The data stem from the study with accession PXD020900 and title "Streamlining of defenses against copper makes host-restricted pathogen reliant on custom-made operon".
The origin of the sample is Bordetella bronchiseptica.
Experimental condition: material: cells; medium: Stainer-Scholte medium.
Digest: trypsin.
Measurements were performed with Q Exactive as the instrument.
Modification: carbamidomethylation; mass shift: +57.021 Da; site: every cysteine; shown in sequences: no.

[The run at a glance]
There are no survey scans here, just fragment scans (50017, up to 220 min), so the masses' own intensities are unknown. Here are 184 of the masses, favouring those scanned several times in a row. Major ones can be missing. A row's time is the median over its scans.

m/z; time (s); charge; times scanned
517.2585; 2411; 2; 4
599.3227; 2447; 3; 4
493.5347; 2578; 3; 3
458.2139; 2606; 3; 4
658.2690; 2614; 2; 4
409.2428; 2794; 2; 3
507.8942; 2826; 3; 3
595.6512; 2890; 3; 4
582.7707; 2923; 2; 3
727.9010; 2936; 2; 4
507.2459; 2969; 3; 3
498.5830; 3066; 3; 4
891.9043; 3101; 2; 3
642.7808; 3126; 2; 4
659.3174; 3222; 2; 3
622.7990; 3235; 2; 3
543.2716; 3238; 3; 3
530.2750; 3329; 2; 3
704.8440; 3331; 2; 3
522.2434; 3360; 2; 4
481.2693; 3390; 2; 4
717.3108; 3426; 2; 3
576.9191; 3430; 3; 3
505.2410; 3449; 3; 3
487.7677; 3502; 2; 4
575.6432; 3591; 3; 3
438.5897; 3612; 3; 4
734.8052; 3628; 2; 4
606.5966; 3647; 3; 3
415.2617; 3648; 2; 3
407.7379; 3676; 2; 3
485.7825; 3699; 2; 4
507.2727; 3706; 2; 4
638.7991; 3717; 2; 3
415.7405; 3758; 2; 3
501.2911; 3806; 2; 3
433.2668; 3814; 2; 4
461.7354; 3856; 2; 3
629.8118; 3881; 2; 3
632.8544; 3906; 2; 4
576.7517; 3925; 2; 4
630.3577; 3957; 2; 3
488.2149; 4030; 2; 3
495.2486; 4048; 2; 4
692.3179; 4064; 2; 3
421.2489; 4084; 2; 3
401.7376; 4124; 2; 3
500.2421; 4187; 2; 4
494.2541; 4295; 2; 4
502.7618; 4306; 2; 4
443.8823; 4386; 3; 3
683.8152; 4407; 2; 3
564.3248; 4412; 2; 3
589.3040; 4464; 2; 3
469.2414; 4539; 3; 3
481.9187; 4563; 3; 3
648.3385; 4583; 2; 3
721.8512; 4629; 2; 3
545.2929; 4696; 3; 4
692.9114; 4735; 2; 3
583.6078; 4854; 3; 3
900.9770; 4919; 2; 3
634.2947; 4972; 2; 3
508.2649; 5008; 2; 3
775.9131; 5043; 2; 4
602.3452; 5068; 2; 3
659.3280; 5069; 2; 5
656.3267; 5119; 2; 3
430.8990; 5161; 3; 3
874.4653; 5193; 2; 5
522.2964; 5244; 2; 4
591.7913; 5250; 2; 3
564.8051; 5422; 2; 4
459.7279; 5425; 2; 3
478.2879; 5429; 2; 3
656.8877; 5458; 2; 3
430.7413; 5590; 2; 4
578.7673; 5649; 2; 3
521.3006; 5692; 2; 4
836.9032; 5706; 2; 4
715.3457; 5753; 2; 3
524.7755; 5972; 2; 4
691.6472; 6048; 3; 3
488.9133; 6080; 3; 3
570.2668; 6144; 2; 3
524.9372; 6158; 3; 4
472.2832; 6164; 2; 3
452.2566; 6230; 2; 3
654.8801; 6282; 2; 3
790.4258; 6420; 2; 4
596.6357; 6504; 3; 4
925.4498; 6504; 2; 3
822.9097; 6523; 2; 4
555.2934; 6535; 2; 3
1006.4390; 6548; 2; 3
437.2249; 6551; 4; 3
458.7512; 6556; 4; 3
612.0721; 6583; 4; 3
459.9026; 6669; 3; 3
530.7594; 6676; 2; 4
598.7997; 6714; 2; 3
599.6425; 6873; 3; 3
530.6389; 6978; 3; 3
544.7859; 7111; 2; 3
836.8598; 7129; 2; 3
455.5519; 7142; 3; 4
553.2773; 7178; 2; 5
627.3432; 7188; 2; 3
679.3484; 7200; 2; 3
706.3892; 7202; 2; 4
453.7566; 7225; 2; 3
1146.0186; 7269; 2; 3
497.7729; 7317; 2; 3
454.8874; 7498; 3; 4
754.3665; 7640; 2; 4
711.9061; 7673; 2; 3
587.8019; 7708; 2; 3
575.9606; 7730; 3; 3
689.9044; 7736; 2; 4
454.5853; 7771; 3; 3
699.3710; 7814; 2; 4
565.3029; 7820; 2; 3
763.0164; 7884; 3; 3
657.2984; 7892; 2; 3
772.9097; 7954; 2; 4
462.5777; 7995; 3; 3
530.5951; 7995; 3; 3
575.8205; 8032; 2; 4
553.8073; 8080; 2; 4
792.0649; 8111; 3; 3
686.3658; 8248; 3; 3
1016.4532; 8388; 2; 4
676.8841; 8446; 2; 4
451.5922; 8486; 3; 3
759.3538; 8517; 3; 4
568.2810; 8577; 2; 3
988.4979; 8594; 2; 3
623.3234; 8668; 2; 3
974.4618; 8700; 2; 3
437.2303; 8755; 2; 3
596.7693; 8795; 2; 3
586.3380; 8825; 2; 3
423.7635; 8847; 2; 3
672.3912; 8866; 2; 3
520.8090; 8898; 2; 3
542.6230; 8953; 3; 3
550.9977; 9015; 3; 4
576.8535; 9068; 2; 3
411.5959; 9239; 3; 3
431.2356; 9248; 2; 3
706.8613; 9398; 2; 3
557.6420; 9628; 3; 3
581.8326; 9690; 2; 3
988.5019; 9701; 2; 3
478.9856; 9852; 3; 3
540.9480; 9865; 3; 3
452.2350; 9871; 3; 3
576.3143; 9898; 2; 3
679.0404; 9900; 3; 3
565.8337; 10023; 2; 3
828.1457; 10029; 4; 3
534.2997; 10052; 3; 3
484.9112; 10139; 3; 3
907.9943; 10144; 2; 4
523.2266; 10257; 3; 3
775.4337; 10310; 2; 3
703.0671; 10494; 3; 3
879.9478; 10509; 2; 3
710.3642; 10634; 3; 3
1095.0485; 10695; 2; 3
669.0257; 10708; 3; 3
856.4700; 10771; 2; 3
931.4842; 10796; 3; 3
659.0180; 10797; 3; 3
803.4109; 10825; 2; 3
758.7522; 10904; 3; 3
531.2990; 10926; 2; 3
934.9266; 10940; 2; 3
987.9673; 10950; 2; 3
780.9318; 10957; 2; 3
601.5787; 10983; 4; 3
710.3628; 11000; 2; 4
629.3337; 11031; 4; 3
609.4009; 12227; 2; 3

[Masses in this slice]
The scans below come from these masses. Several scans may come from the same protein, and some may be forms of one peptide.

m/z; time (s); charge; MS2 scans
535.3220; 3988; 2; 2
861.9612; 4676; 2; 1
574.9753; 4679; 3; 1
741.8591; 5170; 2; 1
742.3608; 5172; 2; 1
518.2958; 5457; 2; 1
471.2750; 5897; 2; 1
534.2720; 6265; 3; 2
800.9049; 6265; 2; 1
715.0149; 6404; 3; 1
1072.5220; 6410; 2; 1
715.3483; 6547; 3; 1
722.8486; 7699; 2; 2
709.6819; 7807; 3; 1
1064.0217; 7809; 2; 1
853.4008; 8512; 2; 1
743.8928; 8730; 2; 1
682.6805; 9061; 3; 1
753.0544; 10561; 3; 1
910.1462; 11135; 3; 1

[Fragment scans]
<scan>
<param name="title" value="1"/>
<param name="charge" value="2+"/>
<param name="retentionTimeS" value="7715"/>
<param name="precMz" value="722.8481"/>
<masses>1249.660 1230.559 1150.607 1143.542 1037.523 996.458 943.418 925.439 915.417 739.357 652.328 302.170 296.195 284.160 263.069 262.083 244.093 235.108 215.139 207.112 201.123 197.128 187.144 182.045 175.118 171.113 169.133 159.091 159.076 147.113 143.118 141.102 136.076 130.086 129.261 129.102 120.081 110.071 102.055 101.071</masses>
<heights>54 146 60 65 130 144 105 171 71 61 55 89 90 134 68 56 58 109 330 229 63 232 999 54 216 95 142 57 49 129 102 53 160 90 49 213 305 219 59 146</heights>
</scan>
Fragment annotation: y1+ +K 147.113, y5+ 652.328, y6+ +S 739.357, y9+ +AGE 996.458, y10+ +F 1143.542, y11+ +S 1230.559, b2+ +TL 215.139, b3+ +S 302.170, y1-H2O+ 129.102, y1-NH3+ 130.086, b2-H2O+ 197.128, b3-H2O+ 284.160, a2+ 187.144, internal LS 201.123, internal SF-CO 207.112, internal SF 235.108, internal NE 244.093, immonium E 102.055, immonium F 120.081, immonium Y 136.076
Match: TLSFAGESYNEVK
Reliability: 0.99
Protein: Protein translocase subunit SecE (secE, A0ABR4RG14)

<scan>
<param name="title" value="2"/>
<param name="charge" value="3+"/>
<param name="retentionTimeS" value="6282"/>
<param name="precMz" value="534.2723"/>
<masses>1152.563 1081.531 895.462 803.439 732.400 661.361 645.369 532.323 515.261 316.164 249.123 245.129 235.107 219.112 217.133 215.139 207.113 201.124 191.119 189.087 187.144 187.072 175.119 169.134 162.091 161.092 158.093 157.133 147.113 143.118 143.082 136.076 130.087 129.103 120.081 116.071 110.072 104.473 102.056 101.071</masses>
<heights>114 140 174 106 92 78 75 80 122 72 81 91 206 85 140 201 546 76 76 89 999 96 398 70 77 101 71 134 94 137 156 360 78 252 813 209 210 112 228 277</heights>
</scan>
Against scan 1, the neutral mass is about 156.11 Da heavier. The peaks in common include that scan's b2+. Shifted by that mass: that scan's y6+ to 895.462 (y7+ here), y9+ to 1152.563 (y10+ here).
Fragment annotation: y1+ +R 175.119, y5+ 645.369, y7+ +SY 895.462, y9+ +GE 1081.531, y10+ +A 1152.563, b2+ +TL 215.139, y1-NH3+ 158.093, a2+ 187.144, internal GE 187.072, internal FA-CO 191.119, internal LS 201.124, internal SF-CO 207.113, internal FA 219.112, internal SF 235.107, immonium E 102.056, immonium F 120.081, immonium Y 136.076
Match: TLSFAGESYNEVKR
Reliability: 0.90
Protein: Protein translocase subunit SecE (secE, A0ABR4RG14)

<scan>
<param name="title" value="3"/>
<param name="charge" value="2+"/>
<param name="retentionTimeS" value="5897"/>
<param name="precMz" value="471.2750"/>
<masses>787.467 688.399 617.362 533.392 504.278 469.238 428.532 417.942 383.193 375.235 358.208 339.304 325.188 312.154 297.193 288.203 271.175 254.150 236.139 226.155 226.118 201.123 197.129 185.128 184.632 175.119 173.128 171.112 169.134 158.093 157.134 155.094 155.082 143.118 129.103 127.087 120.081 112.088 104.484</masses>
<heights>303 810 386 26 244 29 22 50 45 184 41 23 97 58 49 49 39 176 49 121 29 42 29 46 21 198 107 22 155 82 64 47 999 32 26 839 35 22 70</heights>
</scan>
Fragment annotation: y1+ +R 175.119, y2+ +I 288.203, y3+ +S 375.235, y4+ +E 504.278, y5+ +I 617.362, y6+ +A 688.399, y7+ +V 787.467, b2+ +GP 155.082, b3+ +V 254.150, b4+ +A 325.188, y1-NH3+ 158.093, y2-NH3+ 271.175, y3-NH3+ 358.208, b3-H2O+ 236.139, a2+ 127.087, a3+ 226.155, a4+ 297.193, internal VA-CO 143.118, internal AI-CO 157.134, internal PV-CO 169.134, internal VA 171.112, internal SI-CO 173.128, internal AI 185.128, internal PV 197.129, internal SI 201.123, immonium R-NH3 112.088
Match: GPVAIESIR
Reliability: 0.99
Protein: Fumarate hydratase class I (BB4081, A0A0H3LW97)

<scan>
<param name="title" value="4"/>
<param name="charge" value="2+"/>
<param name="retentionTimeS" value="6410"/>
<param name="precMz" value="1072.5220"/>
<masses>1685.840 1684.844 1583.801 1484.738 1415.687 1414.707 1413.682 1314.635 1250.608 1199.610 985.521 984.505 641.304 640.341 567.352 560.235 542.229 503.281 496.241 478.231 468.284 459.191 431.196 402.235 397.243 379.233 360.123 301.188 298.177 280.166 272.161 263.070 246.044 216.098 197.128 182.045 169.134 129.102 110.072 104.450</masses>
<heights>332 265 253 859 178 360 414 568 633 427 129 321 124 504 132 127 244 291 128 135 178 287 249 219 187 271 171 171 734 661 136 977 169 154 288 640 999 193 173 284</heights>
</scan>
Fragment annotation: y3+ +GPK 301.188, y4+ +T 402.235, y5+ +T 503.281, y6+ +H 640.341, y10+ 984.505, y12+ +SQ 1199.610, y13+ +D 1314.635, y14+ +V 1413.682, y15+ +A 1484.738, y16+ +V 1583.801, y17+ +T 1684.844, b2+ +DM[Oxidation] 263.070, b3+ +P 360.123, b4+ +V 459.191, b5+ +T 560.235, y1-H2O+ 129.102, b5-CH4SO+ 496.241, b5-H2O+ 542.229, b6-H2O+ 641.304, a4+ 431.196, internal PV-CO 169.134, internal PV 197.128, internal SQ 216.098, internal TVA 272.161, internal PVT-H2O 280.166, internal PVT 298.177, internal PVTV 397.243, internal PVTVA 468.284, internal PVTVAV 567.352, immonium H 110.072, y17+ 13C 1685.840
Match: DM[Oxidation]PVTVAVDSQGTSVHTTGPK as its M+1 isotope
Reliability: 0.99
Protein: Fumarate hydratase class I (BB4081, A0A0H3LW97)

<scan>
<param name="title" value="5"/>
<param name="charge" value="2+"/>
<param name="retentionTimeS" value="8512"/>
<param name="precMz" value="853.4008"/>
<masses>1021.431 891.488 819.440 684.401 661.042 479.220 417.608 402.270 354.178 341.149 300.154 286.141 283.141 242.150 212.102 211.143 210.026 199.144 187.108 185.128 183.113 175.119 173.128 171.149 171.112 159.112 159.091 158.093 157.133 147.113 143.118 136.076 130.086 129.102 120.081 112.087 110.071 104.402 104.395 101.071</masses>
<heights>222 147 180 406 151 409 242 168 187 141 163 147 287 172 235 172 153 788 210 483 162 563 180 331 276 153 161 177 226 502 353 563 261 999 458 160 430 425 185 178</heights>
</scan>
Fragment annotation: none
Match: no confident match

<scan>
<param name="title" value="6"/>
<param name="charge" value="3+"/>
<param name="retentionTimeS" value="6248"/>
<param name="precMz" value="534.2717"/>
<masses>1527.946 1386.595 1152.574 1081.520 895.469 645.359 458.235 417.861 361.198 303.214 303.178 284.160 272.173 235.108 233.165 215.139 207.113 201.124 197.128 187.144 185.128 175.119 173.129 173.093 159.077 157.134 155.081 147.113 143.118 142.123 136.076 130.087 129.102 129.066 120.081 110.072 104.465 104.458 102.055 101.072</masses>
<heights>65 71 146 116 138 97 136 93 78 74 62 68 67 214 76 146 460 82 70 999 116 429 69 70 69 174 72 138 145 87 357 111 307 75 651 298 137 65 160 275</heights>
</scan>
Same precursor as scan 2. The peaks in common include that scan's b2+, y1+, y5+, y7+, y9+ and y10+.
Fragment annotation: y1+ +R 175.119, y2+ +K 303.214, y5+ +NEV 645.359, y7+ +SY 895.469, y9+ +GE 1081.520, y10+ +A 1152.574, b2+ +TL 215.139, b2-H2O+ 197.128, b3-H2O+ 284.160, a2+ 187.144, internal AG-CO 101.072, internal AG 129.066, internal LS-CO 173.129, internal LS 201.124, internal SF-CO 207.113, internal SF 235.108, immonium E 102.055, immonium F 120.081, immonium Y 136.076
Match: TLSFAGESYNEVKR
Reliability: 0.99
Protein: Protein translocase subunit SecE (secE, A0ABR4RG14)

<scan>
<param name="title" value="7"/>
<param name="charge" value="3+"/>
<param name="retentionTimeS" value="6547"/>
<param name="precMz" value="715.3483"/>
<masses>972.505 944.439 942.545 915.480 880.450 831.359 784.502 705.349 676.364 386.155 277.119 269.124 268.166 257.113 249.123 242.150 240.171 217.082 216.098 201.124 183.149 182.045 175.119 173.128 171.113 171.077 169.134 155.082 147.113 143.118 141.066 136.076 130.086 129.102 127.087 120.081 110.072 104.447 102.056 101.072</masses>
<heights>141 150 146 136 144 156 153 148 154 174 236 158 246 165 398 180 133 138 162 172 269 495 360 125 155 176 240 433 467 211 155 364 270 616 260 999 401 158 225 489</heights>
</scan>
Fragment annotation: y1+ +K 147.113, b9+ 944.439, y1-H2O+ 129.102, y1-NH3+ 130.086, immonium Q 101.072, immonium H 110.072
Match: DM[Oxidation]PVTVAVDSQGTSVHTTGPK as its M+1 isotope
Reliability: 0.30
Competing matches: TGPDLARVGERYSDEWHR (0.25); none of these (0.45)
Another sequence also explains some of the peaks.
Protein: Fumarate hydratase class I (BB4081, A0A0H3LW97), if the peptide is right

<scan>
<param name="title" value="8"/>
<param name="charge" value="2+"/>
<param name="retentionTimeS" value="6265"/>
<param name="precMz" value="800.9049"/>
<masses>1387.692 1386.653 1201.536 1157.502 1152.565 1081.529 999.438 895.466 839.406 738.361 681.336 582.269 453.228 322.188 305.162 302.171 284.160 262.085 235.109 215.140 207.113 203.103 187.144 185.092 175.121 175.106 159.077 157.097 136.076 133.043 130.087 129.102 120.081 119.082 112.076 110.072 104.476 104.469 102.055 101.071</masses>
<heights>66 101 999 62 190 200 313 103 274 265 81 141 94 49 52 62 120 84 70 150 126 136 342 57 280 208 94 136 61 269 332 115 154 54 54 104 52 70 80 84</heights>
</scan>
Same neutral mass as scan 2, at another charge and at about the same time. Shared peaks include that scan's b2+, y1+, y7+, y9+ and y10+.
Fragment annotation: y1+ +R 175.121, y7+ 895.466, y9+ +GE 1081.529, y10+ +A 1152.565, b2+ +TL 215.140, b3+ +S 302.171, b3-H2O+ 284.160, a2+ 187.144, immonium E 102.055, immonium F 120.081, immonium Y 136.076
Match: TLSFAGESYNEVKR
Reliability: 0.90
Protein: Protein translocase subunit SecE (secE, A0ABR4RG14)

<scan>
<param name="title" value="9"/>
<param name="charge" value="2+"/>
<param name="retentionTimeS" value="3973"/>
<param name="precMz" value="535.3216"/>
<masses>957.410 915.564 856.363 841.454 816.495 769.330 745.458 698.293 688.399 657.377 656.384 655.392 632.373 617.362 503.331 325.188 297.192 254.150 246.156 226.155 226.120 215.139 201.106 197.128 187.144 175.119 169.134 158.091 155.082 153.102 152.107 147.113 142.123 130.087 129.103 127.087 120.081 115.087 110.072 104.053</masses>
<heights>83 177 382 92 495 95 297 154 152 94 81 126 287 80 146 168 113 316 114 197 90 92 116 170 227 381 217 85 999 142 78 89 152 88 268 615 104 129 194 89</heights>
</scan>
Compared with scan 3, this peptide measures about 128.09 Da heavier. Recurring here: scan 3's b2+, b3+ and b4+. Moved by the same mass: that scan's y3+ to 503.331 (y4+ here), y4+ to 632.373 (y5+ here), y5+ to 745.458 (y6+ here), y6+ to 816.495 (y7+ here), y7+ to 915.564 (y8+ here).
Fragment annotation: y1+ +K 147.113, y4+ +SIR 503.331, y5+ +E 632.373, y6+ +I 745.458, y7+ +A 816.495, y8+ +V 915.564, b2+ +GP 155.082, b3+ +V 254.150, b4+ +A 325.188, y1-H2O+ 129.103, y1-NH3+ 130.087, a2+ 127.087, a3+ 226.155, a4+ 297.192, internal PV-CO 169.134, internal PV 197.128
Match: GPVAIESIRK
Reliability: 0.99
Protein: Fumarate hydratase class I (BB4081, A0A0H3LW97)

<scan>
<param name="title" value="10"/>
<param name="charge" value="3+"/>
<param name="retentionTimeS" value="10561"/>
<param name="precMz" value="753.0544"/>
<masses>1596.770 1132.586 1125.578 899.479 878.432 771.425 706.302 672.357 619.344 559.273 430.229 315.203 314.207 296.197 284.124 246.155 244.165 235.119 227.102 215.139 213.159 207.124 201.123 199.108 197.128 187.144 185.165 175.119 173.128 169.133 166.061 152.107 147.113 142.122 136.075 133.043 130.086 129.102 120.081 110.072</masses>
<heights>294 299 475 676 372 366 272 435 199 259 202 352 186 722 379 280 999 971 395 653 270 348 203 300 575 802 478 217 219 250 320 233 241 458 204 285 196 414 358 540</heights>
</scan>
Fragment annotation: y1+ +K 147.113, y2+ +P 244.165, y3+ +A 315.203, y4+ +D 430.229, y5+ +E 559.273, y6+ +I 672.357, y7+ +V 771.425, y9+ +GA 899.479, y11+ +PE 1125.578, y15+ 1596.770, b2+ +LT 215.139, b3+ +V 314.207, b10+ 1132.586, y1-H2O+ 129.102, y1-NH3+ 130.086, b2-H2O+ 197.128, b3-H2O+ 296.197, a2+ 187.144, internal TV-CO 173.128, internal VL-CO 185.165, internal PE-CO 199.108, internal TV 201.123, internal PH-CO 207.124, internal VL 213.159, internal PE 227.102, internal PH 235.119, internal PEG 284.124, internal PHPDVC 706.302, immonium H 110.072, immonium C(cam) 133.043
Match: LTVLPHPDVCPEGAVIEDAPK
Reliability: 0.99
Protein: 2Fe-2S ferredoxin (fdx_2, A0ABR4RA63)

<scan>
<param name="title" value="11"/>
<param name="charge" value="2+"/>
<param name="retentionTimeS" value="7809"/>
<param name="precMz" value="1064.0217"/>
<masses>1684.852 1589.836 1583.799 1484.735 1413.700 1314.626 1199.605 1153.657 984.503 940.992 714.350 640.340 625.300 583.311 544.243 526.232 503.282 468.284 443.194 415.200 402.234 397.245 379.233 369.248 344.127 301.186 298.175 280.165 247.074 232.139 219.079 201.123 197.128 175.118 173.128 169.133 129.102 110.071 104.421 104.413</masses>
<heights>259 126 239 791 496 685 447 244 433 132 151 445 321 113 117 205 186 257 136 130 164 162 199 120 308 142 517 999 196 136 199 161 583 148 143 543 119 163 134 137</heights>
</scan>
Fragment annotation: y3+ +GPK 301.186, y4+ +T 402.234, y5+ +T 503.282, y6+ +H 640.340, y10+ 984.503, y12+ +SQ 1199.605, y13+ +D 1314.626, y14+ +V 1413.700, y15+ +A 1484.735, y16+ +V 1583.799, y17+ +T 1684.852, y19++ +PV 940.992, b2+ +DM 247.074, b3+ +P 344.127, b4+ +V 443.194, b5+ +T 544.243, b7+ +VA 714.350, y1-H2O+ 129.102, b5-H2O+ 526.232, b6-H2O+ 625.300, a2+ 219.079, a4+ 415.200, internal PV-CO 169.133, internal VT-CO 173.128, internal PV 197.128, internal VT 201.123, internal PVT-H2O 280.165, internal PVT 298.175, internal PVTV 397.245, internal PVTVA 468.284, immonium H 110.071
Match: DMPVTVAVDSQGTSVHTTGPK
Reliability: 0.99
Protein: Fumarate hydratase class I (BB4081, A0A0H3LW97)

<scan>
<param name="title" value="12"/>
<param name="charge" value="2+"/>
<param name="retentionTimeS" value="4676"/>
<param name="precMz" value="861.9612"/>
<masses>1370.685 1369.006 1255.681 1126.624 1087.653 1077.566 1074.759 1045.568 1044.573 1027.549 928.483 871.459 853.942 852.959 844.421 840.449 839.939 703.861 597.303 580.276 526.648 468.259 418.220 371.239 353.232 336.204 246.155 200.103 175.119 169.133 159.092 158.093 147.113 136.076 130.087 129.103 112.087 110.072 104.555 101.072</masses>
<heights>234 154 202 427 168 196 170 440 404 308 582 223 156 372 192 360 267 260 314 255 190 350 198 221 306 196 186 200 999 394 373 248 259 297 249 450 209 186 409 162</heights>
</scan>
Fragment annotation: y1+ +R 175.119, y9+ 871.459, y10+ +G 928.483, y11+ +V 1027.549, y12+ +V 1126.624, y13+ +E 1255.681, y14+ +D 1370.685, b3+ +PVR 353.232, b4+ +D 468.259, b5+ +E 597.303, b11+ 1077.566, y1-NH3+ 158.093, b3-NH3+ 336.204, b5-NH3+ 580.276, b8-NH3++ 418.220, a2+ 169.133, prec-H2O++ 852.959, immonium R-NH3 112.087
Match: PVRDEVVGPAGPTTATR
Reliability: 0.99
Protein: Fumarate hydratase class I (BB4081, A0A0H3LW97)

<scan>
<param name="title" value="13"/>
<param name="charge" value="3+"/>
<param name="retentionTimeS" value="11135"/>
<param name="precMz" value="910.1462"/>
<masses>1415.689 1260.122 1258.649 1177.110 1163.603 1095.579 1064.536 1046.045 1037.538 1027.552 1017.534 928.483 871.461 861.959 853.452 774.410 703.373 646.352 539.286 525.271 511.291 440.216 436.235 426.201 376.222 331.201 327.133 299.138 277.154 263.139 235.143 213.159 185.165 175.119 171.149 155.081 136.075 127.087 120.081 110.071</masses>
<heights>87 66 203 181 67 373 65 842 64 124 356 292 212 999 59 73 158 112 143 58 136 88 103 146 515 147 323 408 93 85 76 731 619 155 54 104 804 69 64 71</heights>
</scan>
Compared with scan 12, this peptide measures about 1005.51 Da heavier. Recurring here: scan 12's y1+, y9+, y10+ and y11+.
Fragment annotation: y1+ +R 175.119, y6+ 646.352, y7+ +G 703.373, y8+ +A 774.410, y9+ +P 871.461, y9++ 436.235, y10+ +G 928.483, y11+ +V 1027.552, y17++ 861.959, y20++ +PVD 1017.534, y21++ +G 1046.045, y22++ +V 1095.579, y23++ +Y 1177.110, y24++ +Y 1258.649, b2+ +VI 213.159, b3+ +Y 376.222, b4+ +Y 539.286, y9-H2O+ 853.452, y21-NH3++ 1037.538, a2+ 185.165, a4+ 511.291, internal GP-CO 127.087, internal GP 155.081, internal YV-CO 235.143, internal YV 263.139, internal IY 277.154, internal YY-CO 299.138, internal YY 327.133, internal YYV 426.201, internal IYY 440.216, immonium Y 136.075
Match: VIYYVGPVDPVRDEVVGPAGPTTATR
Reliability: 0.99
Protein: Fumarate hydratase class I (BB4081, A0A0H3LW97)

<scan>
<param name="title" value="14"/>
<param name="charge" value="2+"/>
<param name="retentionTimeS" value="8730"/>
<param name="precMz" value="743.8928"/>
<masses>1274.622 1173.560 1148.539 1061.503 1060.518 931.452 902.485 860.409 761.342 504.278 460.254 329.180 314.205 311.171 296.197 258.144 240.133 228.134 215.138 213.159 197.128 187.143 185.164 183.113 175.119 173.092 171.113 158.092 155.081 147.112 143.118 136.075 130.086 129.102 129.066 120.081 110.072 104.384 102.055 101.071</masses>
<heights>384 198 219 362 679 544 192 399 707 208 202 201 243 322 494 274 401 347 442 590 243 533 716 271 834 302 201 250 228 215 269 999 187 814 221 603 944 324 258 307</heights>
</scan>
Fragment annotation: y1+ +R 175.119, y4+ +EVG 460.254, y7+ +GED 761.342, y8+ +V 860.409, y9+ +A 931.452, y11+ +IE 1173.560, y12+ +T 1274.622, b2+ +IV 213.159, b3+ +T 314.205, y1-NH3+ 158.092, b3-H2O+ 296.197, a2+ 185.164, internal AVG 228.134, immonium E 102.055
Match: IVTIEAVGEDEVGR
Reliability: 0.99
Protein: 2Fe-2S iron-sulfur cluster-binding domain protein (L490_0460, A0ABR4R8L7)

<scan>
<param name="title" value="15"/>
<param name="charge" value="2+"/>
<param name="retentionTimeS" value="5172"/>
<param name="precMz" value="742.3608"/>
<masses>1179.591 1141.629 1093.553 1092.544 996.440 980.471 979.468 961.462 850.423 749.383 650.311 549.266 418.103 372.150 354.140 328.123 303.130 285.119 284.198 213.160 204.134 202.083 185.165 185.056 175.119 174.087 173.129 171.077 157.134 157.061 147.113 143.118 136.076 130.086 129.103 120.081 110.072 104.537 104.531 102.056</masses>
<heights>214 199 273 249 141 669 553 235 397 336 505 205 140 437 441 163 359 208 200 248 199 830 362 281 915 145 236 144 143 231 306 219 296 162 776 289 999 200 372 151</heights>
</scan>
Fragment annotation: y1+ +R 175.119, y5+ 549.266, y6+ +T 650.311, y7+ +V 749.383, y8+ +T 850.423, y9+ +E 979.468, y10+ +I 1092.544, y11+ +S 1179.591, b2+ +SN 202.083, b3+ +T 303.130, y9-H2O+ 961.462, b2-NH3+ 185.056, b3-H2O+ 285.119, b4-H2O+ 372.150, a2+ 174.087, immonium E 102.056, y9+ 13C 980.471, y10+ 13C 1093.553
Match: SNTSIETVTSTADR as its M+2 isotope
Reliability: 0.99
Protein: Protein translocase subunit SecE (secE, A0ABR4RG14)

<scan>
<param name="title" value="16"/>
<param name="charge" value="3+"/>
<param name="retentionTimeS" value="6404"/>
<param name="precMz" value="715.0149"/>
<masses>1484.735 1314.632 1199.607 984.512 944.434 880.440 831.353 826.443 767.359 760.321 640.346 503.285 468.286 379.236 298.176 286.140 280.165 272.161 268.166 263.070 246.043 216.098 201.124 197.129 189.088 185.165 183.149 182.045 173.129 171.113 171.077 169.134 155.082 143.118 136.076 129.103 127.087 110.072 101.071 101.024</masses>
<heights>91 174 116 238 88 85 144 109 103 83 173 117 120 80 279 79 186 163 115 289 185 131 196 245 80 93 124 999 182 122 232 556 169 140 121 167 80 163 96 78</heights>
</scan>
Compared with scan 11, this peptide measures about 15.99 Da heavier. Recurring here: that scan's y5+, y6+, y10+, y12+, y13+ and y15+. Shifted by that mass: scan 11's b2+ to 263.070.
Fragment annotation: y5+ 503.285, y6+ +H 640.346, y8+ +SV 826.443, y10+ +GT 984.512, y12+ +SQ 1199.607, y13+ +D 1314.632, y15+ +AV 1484.735, b2+ +DM[Oxidation] 263.070, b9+ 944.434, y1-H2O+ 129.103, b9-CH4SO+ 880.440, internal TVA 272.161, internal PVT-H2O 280.165, internal AVD 286.140, internal PVT 298.176, internal PVTVA 468.286, immonium Q 101.071, immonium H 110.072
Match: DM[Oxidation]PVTVAVDSQGTSVHTTGPK
Reliability: 0.90
Protein: Fumarate hydratase class I (BB4081, A0A0H3LW97)

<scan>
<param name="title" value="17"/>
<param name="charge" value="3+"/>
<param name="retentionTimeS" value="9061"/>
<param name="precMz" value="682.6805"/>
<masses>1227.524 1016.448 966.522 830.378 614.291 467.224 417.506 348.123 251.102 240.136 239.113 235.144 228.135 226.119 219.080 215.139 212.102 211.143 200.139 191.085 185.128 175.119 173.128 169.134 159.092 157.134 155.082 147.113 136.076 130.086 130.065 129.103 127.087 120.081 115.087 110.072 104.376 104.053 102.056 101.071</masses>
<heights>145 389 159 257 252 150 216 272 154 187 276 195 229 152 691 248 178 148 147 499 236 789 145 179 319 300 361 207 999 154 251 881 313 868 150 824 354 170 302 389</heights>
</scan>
Fragment annotation: none
Match: no peptide assigned

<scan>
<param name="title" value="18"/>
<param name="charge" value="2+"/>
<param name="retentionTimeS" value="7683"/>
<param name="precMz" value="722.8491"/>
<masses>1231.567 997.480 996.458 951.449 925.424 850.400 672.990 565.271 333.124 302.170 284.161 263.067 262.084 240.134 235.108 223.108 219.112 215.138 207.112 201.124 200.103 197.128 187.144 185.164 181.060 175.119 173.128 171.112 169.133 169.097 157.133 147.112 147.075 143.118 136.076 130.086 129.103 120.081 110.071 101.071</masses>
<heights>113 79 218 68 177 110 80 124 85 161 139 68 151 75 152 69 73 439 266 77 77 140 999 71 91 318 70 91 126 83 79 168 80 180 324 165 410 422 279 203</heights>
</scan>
The same precursor as scan 1. The peaks in common include that scan's b2+, b3+, y1+ and y9+.
Fragment annotation: y1+ +K 147.112, y8+ 925.424, y9+ +A 996.458, b2+ +TL 215.138, b3+ +S 302.170, y1-H2O+ 129.103, y1-NH3+ 130.086, b2-H2O+ 197.128, b3-H2O+ 284.161, a2+ 187.144, internal LS-CO 173.128, internal LS 201.124, internal SF-CO 207.112, internal FA 219.112, internal SF 235.108, immonium F 120.081, immonium Y 136.076
Match: TLSFAGESYNEVK
Reliability: 0.90
Protein: Protein translocase subunit SecE (secE, A0ABR4RG14)

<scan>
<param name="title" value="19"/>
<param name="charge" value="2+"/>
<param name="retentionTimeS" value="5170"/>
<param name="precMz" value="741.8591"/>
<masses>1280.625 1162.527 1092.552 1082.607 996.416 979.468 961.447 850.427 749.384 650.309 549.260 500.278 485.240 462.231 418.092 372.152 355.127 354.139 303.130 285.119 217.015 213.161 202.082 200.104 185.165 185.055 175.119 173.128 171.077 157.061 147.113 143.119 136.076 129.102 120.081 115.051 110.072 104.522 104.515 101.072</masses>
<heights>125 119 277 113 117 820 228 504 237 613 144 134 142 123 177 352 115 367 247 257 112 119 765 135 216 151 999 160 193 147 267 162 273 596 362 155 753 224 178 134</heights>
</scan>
Fragment annotation: y1+ +R 175.119, y4+ +TAD 462.231, y5+ +S 549.260, y6+ +T 650.309, y7+ +V 749.384, y8+ +T 850.427, y9+ +E 979.468, y10+ +I 1092.552, y12+ +TS 1280.625, b2+ +SN 202.082, b3+ +T 303.130, y9-H2O+ 961.447, b2-NH3+ 185.055, b3-H2O+ 285.119, b4-H2O+ 372.152, b5-H2O+ 485.240
Match: SNTSIETVTSTADR as its M+1 isotope
Reliability: 0.99
Protein: Protein translocase subunit SecE (secE, A0ABR4RG14)

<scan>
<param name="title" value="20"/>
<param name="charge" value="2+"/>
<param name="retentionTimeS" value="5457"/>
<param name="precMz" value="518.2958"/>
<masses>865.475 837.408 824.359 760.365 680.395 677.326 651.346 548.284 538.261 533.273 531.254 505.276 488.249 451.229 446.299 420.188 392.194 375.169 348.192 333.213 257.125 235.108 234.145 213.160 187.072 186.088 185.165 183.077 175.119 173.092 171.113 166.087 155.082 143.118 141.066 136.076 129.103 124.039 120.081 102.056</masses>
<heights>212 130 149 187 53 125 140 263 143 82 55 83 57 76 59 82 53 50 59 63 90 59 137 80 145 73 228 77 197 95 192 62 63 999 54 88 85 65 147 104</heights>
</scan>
Fragment annotation: y2+ +SK 234.145, y3+ +V 333.213, y4+ +L 446.299, y6+ +AY 680.395, y9+ +GGA 865.475, b2+ +AV 171.113, y1-H2O+ 129.103, a2+ 143.118, internal GGA 186.088, internal GGAA 257.125, internal AYL 348.192, immonium Y 136.076
Match: AVGGAAYLVSK
Reliability: 0.99
Protein: Fumarate hydratase class I (BB4081, A0A0H3LW97)

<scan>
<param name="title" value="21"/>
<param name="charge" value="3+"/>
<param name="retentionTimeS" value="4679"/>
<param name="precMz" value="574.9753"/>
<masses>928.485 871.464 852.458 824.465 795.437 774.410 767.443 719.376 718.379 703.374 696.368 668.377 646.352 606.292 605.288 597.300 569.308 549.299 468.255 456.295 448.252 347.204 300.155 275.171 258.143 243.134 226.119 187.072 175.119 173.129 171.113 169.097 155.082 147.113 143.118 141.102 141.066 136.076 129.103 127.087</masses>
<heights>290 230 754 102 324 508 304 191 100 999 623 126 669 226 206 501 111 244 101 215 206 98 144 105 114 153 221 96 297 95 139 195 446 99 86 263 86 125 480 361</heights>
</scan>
Same neutral mass as scan 12, in a different charge state and at about the same time. The peaks in common include that scan's b4+, b5+, y1+, y9+ and y10+.
Fragment annotation: y1+ +R 175.119, y3+ +AT 347.204, y4+ +T 448.252, y5+ +T 549.299, y6+ +P 646.352, y7+ +G 703.374, y8+ +A 774.410, y9+ +P 871.464, y10+ +G 928.485, b4+ 468.255, b5+ +E 597.300, b6+ +V 696.368, b7+ +V 795.437, b8+ +G 852.458, b4-NH3++ 226.119, a5+ 569.308, a6+ 668.377, a7+ 767.443, a8+ 824.465, internal GP-CO 127.087, internal PA-CO 141.102, internal GP 155.082, internal PA 169.097, internal PTT 300.155
Match: PVRDEVVGPAGPTTATR
Reliability: 0.99
Protein: Fumarate hydratase class I (BB4081, A0A0H3LW97)

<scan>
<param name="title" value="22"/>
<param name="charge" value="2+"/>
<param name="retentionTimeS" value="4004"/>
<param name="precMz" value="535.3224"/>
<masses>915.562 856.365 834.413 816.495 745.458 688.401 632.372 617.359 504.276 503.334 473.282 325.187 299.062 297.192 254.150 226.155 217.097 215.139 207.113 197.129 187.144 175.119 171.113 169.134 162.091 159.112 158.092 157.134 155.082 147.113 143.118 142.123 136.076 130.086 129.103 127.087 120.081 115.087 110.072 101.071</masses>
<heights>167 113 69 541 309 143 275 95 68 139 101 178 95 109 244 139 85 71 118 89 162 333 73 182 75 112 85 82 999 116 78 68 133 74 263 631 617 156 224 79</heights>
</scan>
Same precursor as scan 9. The peaks in common include scan 9's b3+, b4+, y1+, y4+, y5+, y6+, y7+ and y8+.
Fragment annotation: y1+ +K 147.113, y4+ +SIR 503.334, y5+ +E 632.372, y6+ +I 745.458, y7+ +A 816.495, y8+ +V 915.562, b2+ +GP 155.082, b3+ +V 254.150, b4+ +A 325.187, y1-H2O+ 129.103, y1-NH3+ 130.086, a2+ 127.087, a3+ 226.155, a4+ 297.192, internal VA-CO 143.118, internal PV-CO 169.134, internal VA 171.113, internal PV 197.129
Match: GPVAIESIRK
Reliability: 0.99
Protein: Fumarate hydratase class I (BB4081, A0A0H3LW97)

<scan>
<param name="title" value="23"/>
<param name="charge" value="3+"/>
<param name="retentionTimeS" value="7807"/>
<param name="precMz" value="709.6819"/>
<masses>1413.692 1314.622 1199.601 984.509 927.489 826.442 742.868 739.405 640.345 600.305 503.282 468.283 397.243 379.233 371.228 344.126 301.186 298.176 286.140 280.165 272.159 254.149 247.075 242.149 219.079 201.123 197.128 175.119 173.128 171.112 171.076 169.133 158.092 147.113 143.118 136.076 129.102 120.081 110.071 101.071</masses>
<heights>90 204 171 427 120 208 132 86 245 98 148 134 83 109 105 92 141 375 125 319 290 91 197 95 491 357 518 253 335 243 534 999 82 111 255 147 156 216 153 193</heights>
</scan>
The same neutral mass as scan 11, at another charge and at about the same time. Recurring here: that scan's b3+, y3+, y5+, y6+, y10+, y12+, y13+ and y14+.
Fragment annotation: y1+ +K 147.113, y3+ +GP 301.186, y5+ +TT 503.282, y6+ +H 640.345, y7+ +V 739.405, y8+ +S 826.442, y9+ +T 927.489, y10+ +G 984.509, y12+ +SQ 1199.601, y12++ 600.305, y13+ +D 1314.622, y14+ +V 1413.692, y15++ +A 742.868, b2+ +DM 247.075, b3+ +P 344.126, y1-H2O+ 129.102, a2+ 219.079, internal TVA-H2O 254.149, internal TVA 272.159, internal PVT-H2O 280.165, internal AVD 286.140, internal PVT 298.176, internal VTVA 371.228, internal PVTV 397.243, internal PVTVA 468.283, immonium Q 101.071, immonium H 110.071
Match: DMPVTVAVDSQGTSVHTTGPK
Reliability: 0.99
Protein: Fumarate hydratase class I (BB4081, A0A0H3LW97)

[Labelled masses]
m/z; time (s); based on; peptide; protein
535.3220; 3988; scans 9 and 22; GPVAIESIRK; Fumarate hydratase class I (A0A0H3LW97)
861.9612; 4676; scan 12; PVRDEVVGPAGPTTATR; Fumarate hydratase class I (A0A0H3LW97)
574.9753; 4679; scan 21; PVRDEVVGPAGPTTATR; Fumarate hydratase class I (A0A0H3LW97)
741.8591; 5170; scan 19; SNTSIETVTSTADR as its M+1 isotope; secE
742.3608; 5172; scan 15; SNTSIETVTSTADR as its M+2 isotope; secE
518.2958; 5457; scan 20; AVGGAAYLVSK; Fumarate hydratase class I (A0A0H3LW97)
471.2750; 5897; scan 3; GPVAIESIR; Fumarate hydratase class I (A0A0H3LW97)
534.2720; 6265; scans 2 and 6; TLSFAGESYNEVKR; secE
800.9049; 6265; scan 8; TLSFAGESYNEVKR; secE
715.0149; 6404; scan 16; DM[Oxidation]PVTVAVDSQGTSVHTTGPK; Fumarate hydratase class I (A0A0H3LW97)
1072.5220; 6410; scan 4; DM[Oxidation]PVTVAVDSQGTSVHTTGPK as its M+1 isotope; Fumarate hydratase class I (A0A0H3LW97)
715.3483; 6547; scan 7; DM[Oxidation]PVTVAVDSQGTSVHTTGPK as its M+1 isotope (only a guess); Fumarate hydratase class I (A0A0H3LW97), if the peptide is right
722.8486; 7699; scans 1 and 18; TLSFAGESYNEVK; secE
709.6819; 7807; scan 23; DMPVTVAVDSQGTSVHTTGPK; Fumarate hydratase class I (A0A0H3LW97)
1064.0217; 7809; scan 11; DMPVTVAVDSQGTSVHTTGPK; Fumarate hydratase class I (A0A0H3LW97)
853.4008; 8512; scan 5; unassigned; -
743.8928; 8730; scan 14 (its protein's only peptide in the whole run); IVTIEAVGEDEVGR; 2Fe-2S iron-sulfur cluster-binding domain protein (A0ABR4R8L7) (rests on one peptide)
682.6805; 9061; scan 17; unassigned; -
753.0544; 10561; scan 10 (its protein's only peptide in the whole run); LTVLPHPDVCPEGAVIEDAPK; 2Fe-2S ferredoxin (A0ABR4RA63) (rests on one peptide)
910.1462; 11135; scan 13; VIYYVGPVDPVRDEVVGPAGPTTATR; Fumarate hydratase class I (A0A0H3LW97)

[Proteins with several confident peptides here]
- Scans 1, 2, 6, 8, 15, 18 and 19: 3 peptides of Protein translocase subunit SecE (secE, A0ABR4RG14). These scans cover residues 2-15 and 67-80 of its 126 residues.
- Scans 3, 4, 9, 11, 12, 13, 16, 20, 21, 22 and 23: 6 peptides of Fumarate hydratase class I (BB4081, A0A0H3LW97). These scans cover residues 372-397, 421-430, 438-448 and 473-493 of its 507 residues. Scan 7 may belong here too.